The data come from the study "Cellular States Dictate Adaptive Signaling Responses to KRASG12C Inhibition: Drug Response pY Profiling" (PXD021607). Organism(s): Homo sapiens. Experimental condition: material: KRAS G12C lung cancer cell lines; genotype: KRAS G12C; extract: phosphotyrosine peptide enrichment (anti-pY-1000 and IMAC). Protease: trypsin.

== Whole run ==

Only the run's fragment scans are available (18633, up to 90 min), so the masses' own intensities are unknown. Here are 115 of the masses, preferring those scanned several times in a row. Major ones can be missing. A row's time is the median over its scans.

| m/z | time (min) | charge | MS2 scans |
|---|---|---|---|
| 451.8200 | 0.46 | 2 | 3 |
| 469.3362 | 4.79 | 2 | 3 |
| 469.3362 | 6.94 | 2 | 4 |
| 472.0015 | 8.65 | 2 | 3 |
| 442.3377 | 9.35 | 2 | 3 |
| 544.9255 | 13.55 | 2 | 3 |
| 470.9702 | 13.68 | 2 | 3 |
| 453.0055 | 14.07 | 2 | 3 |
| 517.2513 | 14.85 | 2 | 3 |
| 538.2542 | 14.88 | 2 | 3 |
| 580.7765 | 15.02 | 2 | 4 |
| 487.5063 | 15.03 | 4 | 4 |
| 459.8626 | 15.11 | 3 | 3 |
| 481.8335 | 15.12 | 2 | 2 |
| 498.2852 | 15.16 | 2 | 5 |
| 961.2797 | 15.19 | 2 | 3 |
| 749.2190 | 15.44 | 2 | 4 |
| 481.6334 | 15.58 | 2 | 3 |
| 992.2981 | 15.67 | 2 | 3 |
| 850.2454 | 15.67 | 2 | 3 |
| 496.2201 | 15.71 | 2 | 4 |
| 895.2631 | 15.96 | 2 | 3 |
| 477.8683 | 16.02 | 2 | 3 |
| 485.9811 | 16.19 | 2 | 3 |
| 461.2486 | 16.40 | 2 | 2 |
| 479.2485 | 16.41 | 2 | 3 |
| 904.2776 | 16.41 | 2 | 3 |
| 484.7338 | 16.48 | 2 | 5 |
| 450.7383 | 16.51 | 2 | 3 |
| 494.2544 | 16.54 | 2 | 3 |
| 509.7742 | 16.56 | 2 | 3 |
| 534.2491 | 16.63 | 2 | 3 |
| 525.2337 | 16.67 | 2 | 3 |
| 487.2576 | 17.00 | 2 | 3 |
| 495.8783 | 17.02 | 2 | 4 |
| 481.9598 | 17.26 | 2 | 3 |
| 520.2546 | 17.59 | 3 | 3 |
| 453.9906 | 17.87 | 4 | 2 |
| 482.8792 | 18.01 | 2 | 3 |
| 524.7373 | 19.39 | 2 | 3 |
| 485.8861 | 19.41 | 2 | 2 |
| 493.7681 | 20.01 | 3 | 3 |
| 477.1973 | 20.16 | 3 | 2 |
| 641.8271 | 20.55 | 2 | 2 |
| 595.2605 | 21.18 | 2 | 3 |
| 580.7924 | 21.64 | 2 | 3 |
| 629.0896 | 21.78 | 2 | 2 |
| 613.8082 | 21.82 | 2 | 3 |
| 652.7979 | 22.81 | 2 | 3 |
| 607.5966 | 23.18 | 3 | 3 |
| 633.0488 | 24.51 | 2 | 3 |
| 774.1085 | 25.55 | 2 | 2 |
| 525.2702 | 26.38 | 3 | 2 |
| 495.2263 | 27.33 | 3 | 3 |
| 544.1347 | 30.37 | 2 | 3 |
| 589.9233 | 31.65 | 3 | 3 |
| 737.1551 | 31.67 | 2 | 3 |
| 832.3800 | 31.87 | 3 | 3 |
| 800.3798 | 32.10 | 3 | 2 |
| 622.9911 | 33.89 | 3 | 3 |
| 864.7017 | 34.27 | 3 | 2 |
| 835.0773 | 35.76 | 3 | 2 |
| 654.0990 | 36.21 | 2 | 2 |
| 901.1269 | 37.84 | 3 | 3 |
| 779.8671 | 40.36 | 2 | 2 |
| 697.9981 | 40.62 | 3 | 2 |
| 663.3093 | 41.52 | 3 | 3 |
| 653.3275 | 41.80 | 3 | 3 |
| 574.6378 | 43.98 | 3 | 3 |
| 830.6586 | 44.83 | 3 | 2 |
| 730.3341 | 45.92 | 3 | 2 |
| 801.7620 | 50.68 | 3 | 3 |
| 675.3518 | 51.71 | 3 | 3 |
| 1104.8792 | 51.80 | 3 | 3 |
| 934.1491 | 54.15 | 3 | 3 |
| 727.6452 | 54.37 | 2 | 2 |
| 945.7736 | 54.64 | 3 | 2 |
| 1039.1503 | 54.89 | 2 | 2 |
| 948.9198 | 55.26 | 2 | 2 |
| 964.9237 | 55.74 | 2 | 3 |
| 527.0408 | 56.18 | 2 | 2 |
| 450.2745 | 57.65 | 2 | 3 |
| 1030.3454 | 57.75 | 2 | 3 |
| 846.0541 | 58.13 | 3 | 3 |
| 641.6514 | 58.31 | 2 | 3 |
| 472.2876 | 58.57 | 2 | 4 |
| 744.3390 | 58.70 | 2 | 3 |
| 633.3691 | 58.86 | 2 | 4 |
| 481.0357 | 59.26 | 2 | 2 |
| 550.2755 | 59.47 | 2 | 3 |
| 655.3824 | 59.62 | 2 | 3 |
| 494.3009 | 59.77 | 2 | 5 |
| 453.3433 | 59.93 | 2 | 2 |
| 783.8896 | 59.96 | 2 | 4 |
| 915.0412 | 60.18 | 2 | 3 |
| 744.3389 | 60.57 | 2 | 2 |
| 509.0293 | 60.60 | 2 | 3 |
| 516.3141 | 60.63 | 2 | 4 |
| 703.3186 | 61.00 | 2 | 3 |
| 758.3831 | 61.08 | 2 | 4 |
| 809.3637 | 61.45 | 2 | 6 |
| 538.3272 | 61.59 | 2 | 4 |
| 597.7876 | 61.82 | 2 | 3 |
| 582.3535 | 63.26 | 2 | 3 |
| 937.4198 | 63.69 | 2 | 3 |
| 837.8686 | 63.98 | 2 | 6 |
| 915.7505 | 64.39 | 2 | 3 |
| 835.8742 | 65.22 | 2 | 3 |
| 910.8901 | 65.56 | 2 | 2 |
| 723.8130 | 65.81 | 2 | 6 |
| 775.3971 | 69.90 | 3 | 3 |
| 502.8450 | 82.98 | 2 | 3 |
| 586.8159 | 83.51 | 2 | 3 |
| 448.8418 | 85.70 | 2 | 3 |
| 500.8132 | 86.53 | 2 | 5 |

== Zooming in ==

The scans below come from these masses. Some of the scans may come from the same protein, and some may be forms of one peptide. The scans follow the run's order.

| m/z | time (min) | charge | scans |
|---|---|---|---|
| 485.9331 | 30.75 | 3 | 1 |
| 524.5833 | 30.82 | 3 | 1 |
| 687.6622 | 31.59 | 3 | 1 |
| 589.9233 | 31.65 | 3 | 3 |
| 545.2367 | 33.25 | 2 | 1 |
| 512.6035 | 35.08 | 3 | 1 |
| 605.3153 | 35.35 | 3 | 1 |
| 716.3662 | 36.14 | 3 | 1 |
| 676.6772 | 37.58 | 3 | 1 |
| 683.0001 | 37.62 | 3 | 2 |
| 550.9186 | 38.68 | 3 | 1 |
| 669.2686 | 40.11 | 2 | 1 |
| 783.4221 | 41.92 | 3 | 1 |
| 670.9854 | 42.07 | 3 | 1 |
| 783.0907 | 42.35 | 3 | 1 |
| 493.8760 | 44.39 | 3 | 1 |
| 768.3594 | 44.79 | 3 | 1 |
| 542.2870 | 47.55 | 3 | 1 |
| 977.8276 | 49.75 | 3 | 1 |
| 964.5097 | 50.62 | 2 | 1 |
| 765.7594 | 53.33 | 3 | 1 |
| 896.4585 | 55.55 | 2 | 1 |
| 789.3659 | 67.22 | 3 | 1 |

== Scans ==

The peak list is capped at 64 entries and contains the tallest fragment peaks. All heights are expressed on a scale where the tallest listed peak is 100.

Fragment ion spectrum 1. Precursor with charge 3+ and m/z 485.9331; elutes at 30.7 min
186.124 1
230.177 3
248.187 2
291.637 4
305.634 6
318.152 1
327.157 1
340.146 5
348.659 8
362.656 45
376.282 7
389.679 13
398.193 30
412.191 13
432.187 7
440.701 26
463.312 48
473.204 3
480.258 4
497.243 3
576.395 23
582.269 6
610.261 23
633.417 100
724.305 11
Assigned peaks:
mz,ion
376.282,y1 +K(tmt)
463.312,y2 +S
576.395,y3 +L
633.417,y4 +G
473.204,b1 +(tmt)-Y(ph)
610.261,b2 +H
305.634,b2^2
724.305,b3 +N
362.656,b3^2
412.191,b4^2 +V
440.701,b5^2 +G
497.243,b6^2 +L
432.187,b5-17^2
582.269,a2
480.258,precursor-17^3
Sequence: (tmt)-Y(ph)HNVGLSK(tmt)
Reliability: confident
From: Isoform 3 of Heterogeneous nuclear ribonucleoprotein D0 (HNRNPD, Q14103-3) (or a close relative)

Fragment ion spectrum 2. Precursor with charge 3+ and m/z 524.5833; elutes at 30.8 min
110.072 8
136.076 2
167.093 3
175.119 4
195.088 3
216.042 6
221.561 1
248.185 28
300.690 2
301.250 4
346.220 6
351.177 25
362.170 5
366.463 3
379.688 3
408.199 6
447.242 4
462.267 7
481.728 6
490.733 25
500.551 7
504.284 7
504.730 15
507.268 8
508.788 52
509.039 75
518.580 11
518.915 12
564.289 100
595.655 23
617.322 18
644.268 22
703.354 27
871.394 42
Assigned peaks:
mz,ion
175.119,y1 +R
507.268,y4 +FNA
564.289,y5 +G
351.177,y6^2 +H
379.688,y7^2 +G
408.199,y8^2 +G
644.268,b3 +(tmt)-NGY(ph)
871.394,b6 +LGG
504.730,b7^2 +H
518.580,precursor-18^3
167.093,internal GH-28
195.088,internal GH
110.072,imm H
136.076,imm Y
216.042,imm Y(ph)
518.915,precursor-18^3 iso1
Sequence: (tmt)-NGY(ph)LGGHGFNAR
Reliability: confident
From: Partitioning defective 3 homolog (PARD3, Q8TEW0)

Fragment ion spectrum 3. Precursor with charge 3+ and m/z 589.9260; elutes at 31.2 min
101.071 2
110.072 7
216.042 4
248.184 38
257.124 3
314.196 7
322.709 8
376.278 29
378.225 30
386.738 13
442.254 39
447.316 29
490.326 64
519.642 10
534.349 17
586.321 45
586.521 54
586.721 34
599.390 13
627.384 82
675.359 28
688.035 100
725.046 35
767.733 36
Assigned peaks: none
Sequence: no peptide assigned

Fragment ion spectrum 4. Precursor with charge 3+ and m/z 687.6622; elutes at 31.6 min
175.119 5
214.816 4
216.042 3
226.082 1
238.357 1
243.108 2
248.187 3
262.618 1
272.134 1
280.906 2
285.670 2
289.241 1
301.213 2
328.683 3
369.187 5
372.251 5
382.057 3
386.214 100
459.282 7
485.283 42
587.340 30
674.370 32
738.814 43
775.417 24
Assigned peaks:
mz,ion
175.119,y1 +R
386.214,y3 +PN
485.283,y4 +V
301.213,b1 +(tmt)-A
372.251,b2 +A
459.282,b3 +S
587.340,b4 +Q
674.370,b5 +S
775.417,b6 +T
272.134,y2-17
369.187,y3-17
243.108,internal NQ
216.042,imm Y(ph)
Sequence: (tmt)-AASQSTTDY(ph)NQVVPNR via the M+1 peak
Reliability: fairly confident
Next best: (tmt)-AASQSTT(ph)DYNQVVPNR via the M+1 peak (doubtful)
The peaks do not settle the modification site.
From: Rho GTPase-activating protein 21 (ARHGAP21, Q5T5U3)

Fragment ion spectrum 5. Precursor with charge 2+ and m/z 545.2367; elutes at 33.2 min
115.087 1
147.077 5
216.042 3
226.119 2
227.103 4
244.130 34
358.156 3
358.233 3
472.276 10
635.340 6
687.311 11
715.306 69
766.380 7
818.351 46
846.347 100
Assigned peaks:
mz,ion
147.077,y1 +Q
244.130,y2 +P
358.233,b1 +(tmt)-Q
472.276,b3 +GG
715.306,b4 +Y(ph)
846.347,b5 +M
226.119,y2-18
227.103,y2-17
687.311,a4
818.351,a5
216.042,imm Y(ph)
Sequence: (tmt)-QGGY(ph)MPQ
Reliability: confident
From: Interleukin-6 receptor subunit beta (IL6ST, P40189)

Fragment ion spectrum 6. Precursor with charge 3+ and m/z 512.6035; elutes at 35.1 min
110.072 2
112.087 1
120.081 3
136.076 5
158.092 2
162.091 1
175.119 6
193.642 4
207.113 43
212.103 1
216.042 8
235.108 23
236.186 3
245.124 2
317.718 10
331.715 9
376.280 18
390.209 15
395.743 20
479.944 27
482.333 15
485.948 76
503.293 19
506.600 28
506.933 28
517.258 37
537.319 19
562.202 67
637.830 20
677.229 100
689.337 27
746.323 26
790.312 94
Assigned peaks:
mz,ion
175.119,y1 +R
390.209,y3 +QS
503.293,y4 +I
746.323,y5 +Y(ph)
193.642,b1^2 +(tmt)-R
331.715,b3^2 +IY
395.743,b4^2 +Q
517.258,b5^2 +Y(ph)
637.830,b7^2 +IQ
158.092,y1-17
245.124,y2-17
482.333,b2-17
479.944,precursor-98^3
506.600,precursor-18^3
506.933,precursor-17^3
112.087,imm R-17
136.076,imm Y
216.042,imm Y(ph)
Sequence: (tmt)-RIYQY(ph)IQSR
Reliability: confident
From: Dual specificity tyrosine-phosphorylation-regulated kinase 1A (DYRK1A, Q13627) (or a close relative)

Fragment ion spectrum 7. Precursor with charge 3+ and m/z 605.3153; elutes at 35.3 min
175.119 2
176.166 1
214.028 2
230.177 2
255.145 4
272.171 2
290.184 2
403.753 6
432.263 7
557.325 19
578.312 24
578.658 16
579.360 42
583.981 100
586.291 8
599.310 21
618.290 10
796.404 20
Assigned peaks:
mz,ion
175.119,y1 +R
272.171,y2 +P
579.360,y5 +PPL
290.184,y5^2
403.753,y7^2 +AR
618.290,b8^2
255.145,y2-17
583.981,precursor-64^3
599.310,precursor-18^3
Sequence: (tmt)-SLY(ph)TSM(ox)ARPPLPR
Reliability: leaning
From: Unconventional myosin-Ie (MYO1E, Q12965), if the peptide is right

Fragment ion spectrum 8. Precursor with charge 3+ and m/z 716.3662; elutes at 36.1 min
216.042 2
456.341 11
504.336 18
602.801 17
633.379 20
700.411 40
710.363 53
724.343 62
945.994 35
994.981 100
Assigned peaks:
mz,ion
504.336,y3 +GAK(tmt)
633.379,y4 +E
602.801,y8^2
724.343,y10^2 +NE
456.341,b2 +(tmt)-LI
700.411,b4 +ED
710.363,precursor-18^3
216.042,imm Y(ph)
Sequence: (tmt)-LIEDNEY(ph)TAREGAK(tmt)
Reliability: fairly confident
Next best: (tmt)-LIEDNEYT(ph)AREGAK(tmt) (doubtful)
The peaks do not settle the modification site.
From: Tyrosine-protein kinase Lck (LCK, P06239)

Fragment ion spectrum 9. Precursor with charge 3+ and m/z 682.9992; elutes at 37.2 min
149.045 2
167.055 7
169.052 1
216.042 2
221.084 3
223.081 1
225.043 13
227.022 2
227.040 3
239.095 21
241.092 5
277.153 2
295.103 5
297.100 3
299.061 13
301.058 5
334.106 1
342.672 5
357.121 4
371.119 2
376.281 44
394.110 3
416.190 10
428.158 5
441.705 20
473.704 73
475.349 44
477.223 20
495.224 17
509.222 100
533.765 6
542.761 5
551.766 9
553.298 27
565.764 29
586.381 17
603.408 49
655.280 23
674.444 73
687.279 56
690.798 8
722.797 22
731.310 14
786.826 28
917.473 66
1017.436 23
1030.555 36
Assigned peaks:
mz,ion
376.281,y1 +K(tmt)
475.349,y2 +V
603.408,y3 +Q
674.444,y4 +A
917.473,y5 +Y(ph)
1030.555,y6 +L
553.298,b3 +(tmt)-EGH
277.153,b3^2
342.672,b4^2 +M
416.190,b5^2 +M(ox)
473.704,b6^2 +D
1017.436,b7 +A
509.222,b7^2
565.764,b8^2 +L
687.279,b9^2 +Y(ph)
722.797,b10^2 +A
786.826,b11^2 +Q
586.381,y3-17
334.106,internal M(ox)DA
357.121,internal LY(ph)
394.110,internal MM(ox)D
428.158,internal ALY(ph)
216.042,imm Y(ph)
Sequence: (tmt)-EGHMM(ox)DALY(ph)AQVK(tmt)
Reliability: fairly confident
Next best: (tmt)-EGHM(ox)MDALY(ph)AQVK(tmt) (doubtful)
The peaks do not settle the modification site.
From: Partitioning defective 3 homolog (PARD3, Q8TEW0)

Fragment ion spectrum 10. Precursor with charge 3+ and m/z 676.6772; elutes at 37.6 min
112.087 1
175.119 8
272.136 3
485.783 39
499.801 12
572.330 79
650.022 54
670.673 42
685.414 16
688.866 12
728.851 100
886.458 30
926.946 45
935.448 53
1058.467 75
Assigned peaks:
mz,ion
175.119,y1 +R
1058.467,y8
728.851,y11^2 +IER
572.330,b3 +(tmt)-NLD
685.414,b4 +I
485.783,b6^2 +ER
272.136,y2-17
670.673,precursor-18^3
112.087,imm R-17
Sequence: (tmt)-NLDIERPTY(ph)TNLNR
Reliability: fairly confident
From: Tubulin alpha-1B chain (TUBA1B, P68363) (or a close relative)

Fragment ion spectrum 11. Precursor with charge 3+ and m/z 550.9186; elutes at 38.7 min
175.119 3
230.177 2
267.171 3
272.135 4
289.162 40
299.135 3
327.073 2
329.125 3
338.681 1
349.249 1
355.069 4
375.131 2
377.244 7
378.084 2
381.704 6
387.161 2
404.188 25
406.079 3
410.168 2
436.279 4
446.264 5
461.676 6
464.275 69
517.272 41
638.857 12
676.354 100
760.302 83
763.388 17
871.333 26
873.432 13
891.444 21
Assigned peaks:
mz,ion
175.119,y1 +R
289.162,y2 +N
404.188,y3 +D
517.272,y4 +I
760.302,y5 +Y(ph)
377.244,b1 +(tmt)-F
464.275,b2 +S
676.354,b4 +PD
763.388,b5 +S
891.444,b6 +Q
272.135,y2-17
387.161,y3-17
871.333,y6-17
446.264,b2-18
873.432,b6-18
349.249,a1
436.279,a2
Sequence: (tmt)-FSPDSQY(ph)IDNR
Reliability: confident
From: Partitioning defective 3 homolog (PARD3, Q8TEW0)

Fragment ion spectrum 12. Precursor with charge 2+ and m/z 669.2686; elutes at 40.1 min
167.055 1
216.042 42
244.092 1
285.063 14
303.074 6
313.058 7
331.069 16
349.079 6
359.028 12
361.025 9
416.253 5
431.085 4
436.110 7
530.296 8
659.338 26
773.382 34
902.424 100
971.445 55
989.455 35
Assigned peaks:
mz,ion
349.079,y2 +Y(ph)S
436.110,y3 +S
416.253,b1 +(tmt)-W
530.296,b2 +N
659.338,b3 +E
773.382,b4 +N
902.424,b5 +E
989.455,b6 +S
331.069,y2-18
971.445,b6-18
244.092,internal NE
216.042,imm Y(ph)
Sequence: (tmt)-WNENESY(ph)S
Reliability: confident
From: Integrin alpha-6 (ITGA6, P23229)

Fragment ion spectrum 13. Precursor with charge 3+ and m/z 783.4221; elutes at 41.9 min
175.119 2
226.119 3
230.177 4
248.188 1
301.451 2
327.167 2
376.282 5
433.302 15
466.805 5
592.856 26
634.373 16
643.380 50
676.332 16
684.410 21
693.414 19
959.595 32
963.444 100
Assigned peaks:
mz,ion
376.282,y1 +K(tmt)
433.302,y2 +G
676.332,y3 +Y(ph)
963.444,y6 +GET
959.595,b6
592.856,b8^2 +PQ
643.380,b9^2 +T
634.373,b9-18^2
684.410,b10-17^2
226.119,internal PQ
327.167,internal PQT
Sequence: (tmt)-LRPLSYPQTVGETY(ph)GK(tmt) via the M+1 peak
Reliability: fairly confident
From: Isoform B of Ras-related C3 botulinum toxin substrate 1 (RAC1, P63000-2)

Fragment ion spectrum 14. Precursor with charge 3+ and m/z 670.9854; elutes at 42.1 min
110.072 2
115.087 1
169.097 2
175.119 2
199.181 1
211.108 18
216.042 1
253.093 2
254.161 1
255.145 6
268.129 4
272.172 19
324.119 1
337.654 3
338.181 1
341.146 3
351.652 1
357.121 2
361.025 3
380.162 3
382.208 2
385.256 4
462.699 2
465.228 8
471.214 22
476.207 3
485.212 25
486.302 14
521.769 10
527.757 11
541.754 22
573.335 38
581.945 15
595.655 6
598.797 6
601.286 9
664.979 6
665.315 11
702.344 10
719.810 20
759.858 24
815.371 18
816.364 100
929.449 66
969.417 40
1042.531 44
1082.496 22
Assigned peaks: none
Sequence: not identified

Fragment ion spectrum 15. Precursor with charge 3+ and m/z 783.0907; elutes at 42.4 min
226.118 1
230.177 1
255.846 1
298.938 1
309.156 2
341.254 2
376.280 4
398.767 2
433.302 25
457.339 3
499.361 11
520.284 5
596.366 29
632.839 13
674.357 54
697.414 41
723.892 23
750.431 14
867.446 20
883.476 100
Assigned peaks:
mz,ion
376.280,y1 +K(tmt)
433.302,y2 +G
596.366,y3 +Y
697.414,y4 +T
883.476,y6 +GE
499.361,b2 +(tmt)-LR
398.767,b5^2 +PLS
520.284,b6^2 +Y(ph)
632.839,b8^2 +PQ
674.357,b9-18^2
723.892,b10-18^2
867.446,b13-18^2
750.431,precursor-98^3
226.118,internal PQ
Sequence: (tmt)-LRPLSY(ph)PQTVGETYGK(tmt)
Reliability: confident
From: Isoform B of Ras-related C3 botulinum toxin substrate 1 (RAC1, P63000-2)

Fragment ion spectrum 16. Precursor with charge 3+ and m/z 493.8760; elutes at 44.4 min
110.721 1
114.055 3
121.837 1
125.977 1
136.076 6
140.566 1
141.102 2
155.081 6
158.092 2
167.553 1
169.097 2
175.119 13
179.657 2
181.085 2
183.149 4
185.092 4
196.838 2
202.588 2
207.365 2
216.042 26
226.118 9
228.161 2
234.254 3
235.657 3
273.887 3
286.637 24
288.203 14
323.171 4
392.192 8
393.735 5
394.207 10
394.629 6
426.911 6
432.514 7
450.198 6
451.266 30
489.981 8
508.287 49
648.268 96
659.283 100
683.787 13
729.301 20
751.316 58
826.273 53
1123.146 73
Assigned peaks: none
Sequence: unassigned

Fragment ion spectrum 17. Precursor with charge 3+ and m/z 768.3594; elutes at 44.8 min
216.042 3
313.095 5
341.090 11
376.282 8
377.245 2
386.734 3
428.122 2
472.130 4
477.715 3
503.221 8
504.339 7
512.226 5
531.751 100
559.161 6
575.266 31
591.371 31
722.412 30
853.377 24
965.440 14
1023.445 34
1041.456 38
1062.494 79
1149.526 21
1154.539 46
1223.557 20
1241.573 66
Assigned peaks:
mz,ion
376.282,y1 +K(tmt)
504.339,y2 +Q
591.371,y3 +S
722.412,y4 +M
965.440,y5 +Y(ph)
1062.494,y6 +P
531.751,y6^2
1149.526,y7 +S
575.266,y7^2
853.377,b5
1041.456,b7 +TS
1154.539,b8 +L
1241.573,b9 +S
1023.445,b7-18
1223.557,b9-18
313.095,internal PY(ph)-28
341.090,internal PY(ph)
428.122,internal SPY(ph)
472.130,internal PY(ph)M
559.161,internal SPY(ph)M
216.042,imm Y(ph)
Sequence: (tmt)-FSNC(cam)DTSLSPY(ph)MSQK(tmt)
Reliability: confident
From: Protein maelstrom homolog (MAEL, Q96JY0)

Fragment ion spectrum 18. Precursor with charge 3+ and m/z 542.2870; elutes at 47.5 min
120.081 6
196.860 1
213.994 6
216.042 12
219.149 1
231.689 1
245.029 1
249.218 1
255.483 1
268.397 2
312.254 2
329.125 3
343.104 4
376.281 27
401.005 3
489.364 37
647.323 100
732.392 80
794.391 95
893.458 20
Assigned peaks:
mz,ion
376.281,y1 +K(tmt)
489.364,y2 +L
732.392,y3 +Y(ph)
647.323,b4
794.391,b5 +F
893.458,b6 +V
343.104,internal VY(ph)
120.081,imm F
216.042,imm Y(ph)
Sequence: (tmt)-NTSDFVY(ph)LK(tmt)
Reliability: confident
From: Disks large homolog 1 (DLG1, Q12959)

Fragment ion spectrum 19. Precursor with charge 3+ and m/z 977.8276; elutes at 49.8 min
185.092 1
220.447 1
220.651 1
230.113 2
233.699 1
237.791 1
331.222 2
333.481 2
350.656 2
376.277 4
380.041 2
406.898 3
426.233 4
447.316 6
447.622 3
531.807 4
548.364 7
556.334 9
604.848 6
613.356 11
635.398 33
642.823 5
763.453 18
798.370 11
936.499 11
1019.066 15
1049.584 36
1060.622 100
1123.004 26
Assigned peaks:
mz,ion
376.277,y1 +K(tmt)
447.316,y2 +A
548.364,y3 +T
635.398,y4 +S
763.453,y5 +Q
1060.622,y8 +PSL
331.222,b1 +(tmt)-T
556.334,b3 +PQ
613.356,b4 +G
936.499,b7 +PPE
1049.584,b8 +I
185.092,internal PS
230.113,internal TQ
Sequence: (tmt)-TPQGPPEIY(ph)SDTQFPSLQSTAK(tmt) via the M+1 peak
Reliability: tentative
Next best: (tmt)-TPQGPPEIYS(ph)DTQFPSLQSTAK(tmt) via the M+1 peak (doubtful); (tmt)-TPQGPPEIYSDT(ph)QFPSLQSTAK(tmt) via the M+1 peak (doubtful)
The peaks do not settle the modification site.
From: Protein CDV3 homolog (CDV3, Q9UKY7)

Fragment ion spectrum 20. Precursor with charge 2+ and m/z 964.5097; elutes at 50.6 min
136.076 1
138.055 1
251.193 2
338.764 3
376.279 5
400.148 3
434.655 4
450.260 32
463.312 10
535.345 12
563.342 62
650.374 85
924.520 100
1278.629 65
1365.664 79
Assigned peaks:
mz,ion
376.279,y1 +K(tmt)
463.312,y2 +S
1278.629,y8
1365.664,y9 +S
450.260,b2 +(tmt)-GY
563.342,b3 +I
650.374,b4 +S
535.345,a3
136.076,imm Y
Sequence: (tmt)-GYISPY(ph)FINTSK(tmt)
Reliability: fairly confident
From: 60 kDa heat shock protein, mitochondrial (HSPD1, P10809)

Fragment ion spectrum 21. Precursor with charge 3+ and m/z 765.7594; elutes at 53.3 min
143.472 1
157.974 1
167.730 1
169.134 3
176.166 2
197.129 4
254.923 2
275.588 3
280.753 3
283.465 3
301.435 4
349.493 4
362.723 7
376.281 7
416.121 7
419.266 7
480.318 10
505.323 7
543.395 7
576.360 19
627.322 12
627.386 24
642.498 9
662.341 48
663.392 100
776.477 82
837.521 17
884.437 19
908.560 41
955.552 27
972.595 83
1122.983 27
Assigned peaks:
mz,ion
376.281,y1 +K(tmt)
505.323,y2 +E
576.360,y3 +A
663.392,y4 +S
776.477,y5 +I
972.595,y7 +PV
480.318,b2 +(tmt)-IH
627.386,b3 +F
362.723,b4^2 +P
837.521,b5 +L
419.266,b5^2
908.560,b6 +A
662.341,b9^2 +TY(ph)A
169.134,internal PV-28
197.129,internal PV
Sequence: (tmt)-IHFPLATY(ph)APVISAEK(tmt)
Reliability: fairly confident
From: Tubulin alpha-1B chain (TUBA1B, P68363) (or a close relative)

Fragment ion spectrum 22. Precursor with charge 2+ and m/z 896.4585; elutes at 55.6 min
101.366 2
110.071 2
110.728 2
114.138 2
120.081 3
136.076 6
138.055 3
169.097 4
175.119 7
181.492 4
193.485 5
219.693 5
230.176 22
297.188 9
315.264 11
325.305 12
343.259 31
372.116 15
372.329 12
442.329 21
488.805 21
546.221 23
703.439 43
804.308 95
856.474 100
Assigned peaks:
mz,ion
175.119,y1 +R
804.308,y6
343.259,b1 +(tmt)-I
442.329,b2 +V
703.439,b4 +NF
315.264,a1
120.081,imm F
136.076,imm Y
Sequence: (tmt)-IVNFVSVGPTY(ph)MR
Reliability: leaning
Next best: (tmt)-IVNFVS(ph)VGPTYMR (doubtful)
The peaks do not settle the modification site.
From: Interleukin-4 receptor subunit alpha (IL4R, P24394)

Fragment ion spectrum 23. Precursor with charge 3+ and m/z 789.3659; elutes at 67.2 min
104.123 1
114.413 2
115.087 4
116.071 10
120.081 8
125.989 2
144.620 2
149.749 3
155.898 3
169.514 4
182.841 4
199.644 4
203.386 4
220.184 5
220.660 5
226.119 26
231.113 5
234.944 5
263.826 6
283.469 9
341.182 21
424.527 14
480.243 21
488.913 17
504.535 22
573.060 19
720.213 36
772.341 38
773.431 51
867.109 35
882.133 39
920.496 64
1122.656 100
Assigned peaks:
mz,ion
116.071,y1 +P
341.182,y3 +PQ
773.431,b5
920.496,b6 +F
226.119,y2-18
120.081,imm F
Sequence: (tmt)-SVLEDFFTATEGQY(ph)QPQP
Reliability: tentative
Next best: (tmt)-SVLEDFFT(ph)ATEGQYQPQP (doubtful); (tmt)-SVLEDFFTAT(ph)EGQYQPQP (doubtful)
The peaks do not settle the modification site.
From: Tyrosine-protein kinase Lck (LCK, P06239), if the peptide is right

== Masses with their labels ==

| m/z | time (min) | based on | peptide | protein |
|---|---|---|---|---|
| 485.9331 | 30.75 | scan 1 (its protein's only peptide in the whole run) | (tmt)-Y(ph)HNVGLSK(tmt) | HNRNPD (or a close relative) (rests on one peptide) |
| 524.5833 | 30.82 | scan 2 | (tmt)-NGY(ph)LGGHGFNAR | PARD3 |
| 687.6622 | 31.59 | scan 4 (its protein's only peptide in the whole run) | (tmt)-AASQSTTDY(ph)NQVVPNR via the M+1 peak (site uncertain) | ARHGAP21 (rests on one peptide) |
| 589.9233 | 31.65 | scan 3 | unknown | - |
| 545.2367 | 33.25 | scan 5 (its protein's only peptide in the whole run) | (tmt)-QGGY(ph)MPQ | IL6ST (rests on one peptide) |
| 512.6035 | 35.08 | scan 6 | (tmt)-RIYQY(ph)IQSR | DYRK1A (or a close relative) |
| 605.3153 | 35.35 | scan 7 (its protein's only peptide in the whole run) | (tmt)-SLY(ph)TSM(ox)ARPPLPR (uncertain) | MYO1E, if the peptide is right (rests on one peptide) |
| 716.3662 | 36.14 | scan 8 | (tmt)-LIEDNEY(ph)TAREGAK(tmt) (site uncertain) | LCK |
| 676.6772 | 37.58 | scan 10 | (tmt)-NLDIERPTY(ph)TNLNR | TUBA1B (or a close relative) |
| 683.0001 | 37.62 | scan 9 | (tmt)-EGHMM(ox)DALY(ph)AQVK(tmt) (site uncertain) | PARD3 |
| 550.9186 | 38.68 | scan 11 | (tmt)-FSPDSQY(ph)IDNR | PARD3 |
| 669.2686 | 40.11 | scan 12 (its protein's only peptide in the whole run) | (tmt)-WNENESY(ph)S | ITGA6 (rests on one peptide) |
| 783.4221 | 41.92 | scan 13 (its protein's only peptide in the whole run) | (tmt)-LRPLSYPQTVGETY(ph)GK(tmt) via the M+1 peak | RAC1 (rests on one peptide) |
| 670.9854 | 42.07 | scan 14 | unknown | - |
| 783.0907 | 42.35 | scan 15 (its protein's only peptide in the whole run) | (tmt)-LRPLSY(ph)PQTVGETYGK(tmt) | RAC1 (rests on one peptide) |
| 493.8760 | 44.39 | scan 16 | unknown | - |
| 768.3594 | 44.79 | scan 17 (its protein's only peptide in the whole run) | (tmt)-FSNC(cam)DTSLSPY(ph)MSQK(tmt) | MAEL (rests on one peptide) |
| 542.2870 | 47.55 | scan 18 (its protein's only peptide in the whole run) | (tmt)-NTSDFVY(ph)LK(tmt) | DLG1 (rests on one peptide) |
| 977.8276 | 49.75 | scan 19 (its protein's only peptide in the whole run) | (tmt)-TPQGPPEIY(ph)SDTQFPSLQSTAK(tmt) via the M+1 peak (site uncertain) | CDV3 (rests on one peptide) |
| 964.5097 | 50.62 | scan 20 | (tmt)-GYISPY(ph)FINTSK(tmt) | HSPD1 |
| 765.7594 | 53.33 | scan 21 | (tmt)-IHFPLATY(ph)APVISAEK(tmt) | TUBA1B (or a close relative) |
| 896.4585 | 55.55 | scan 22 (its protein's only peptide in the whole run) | (tmt)-IVNFVSVGPTY(ph)MR (site uncertain) | IL4R (rests on one peptide) |
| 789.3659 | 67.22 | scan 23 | (tmt)-SVLEDFFTATEGQY(ph)QPQP (only a guess) | LCK, if the peptide is right |

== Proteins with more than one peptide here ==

- Scans 2, 9 and 11: 3 peptides of Partitioning defective 3 homolog (PARD3, Q8TEW0). These scans cover residues 382-392, 1119-1131 and 1267-1278 of its 1356 residues.
- Scans 10 and 21: 2 peptides of Tubulin alpha-1B chain (TUBA1B, P68363). These scans cover residues 216-229 and 265-280 of its 451 residues. Each could also come from a close relative.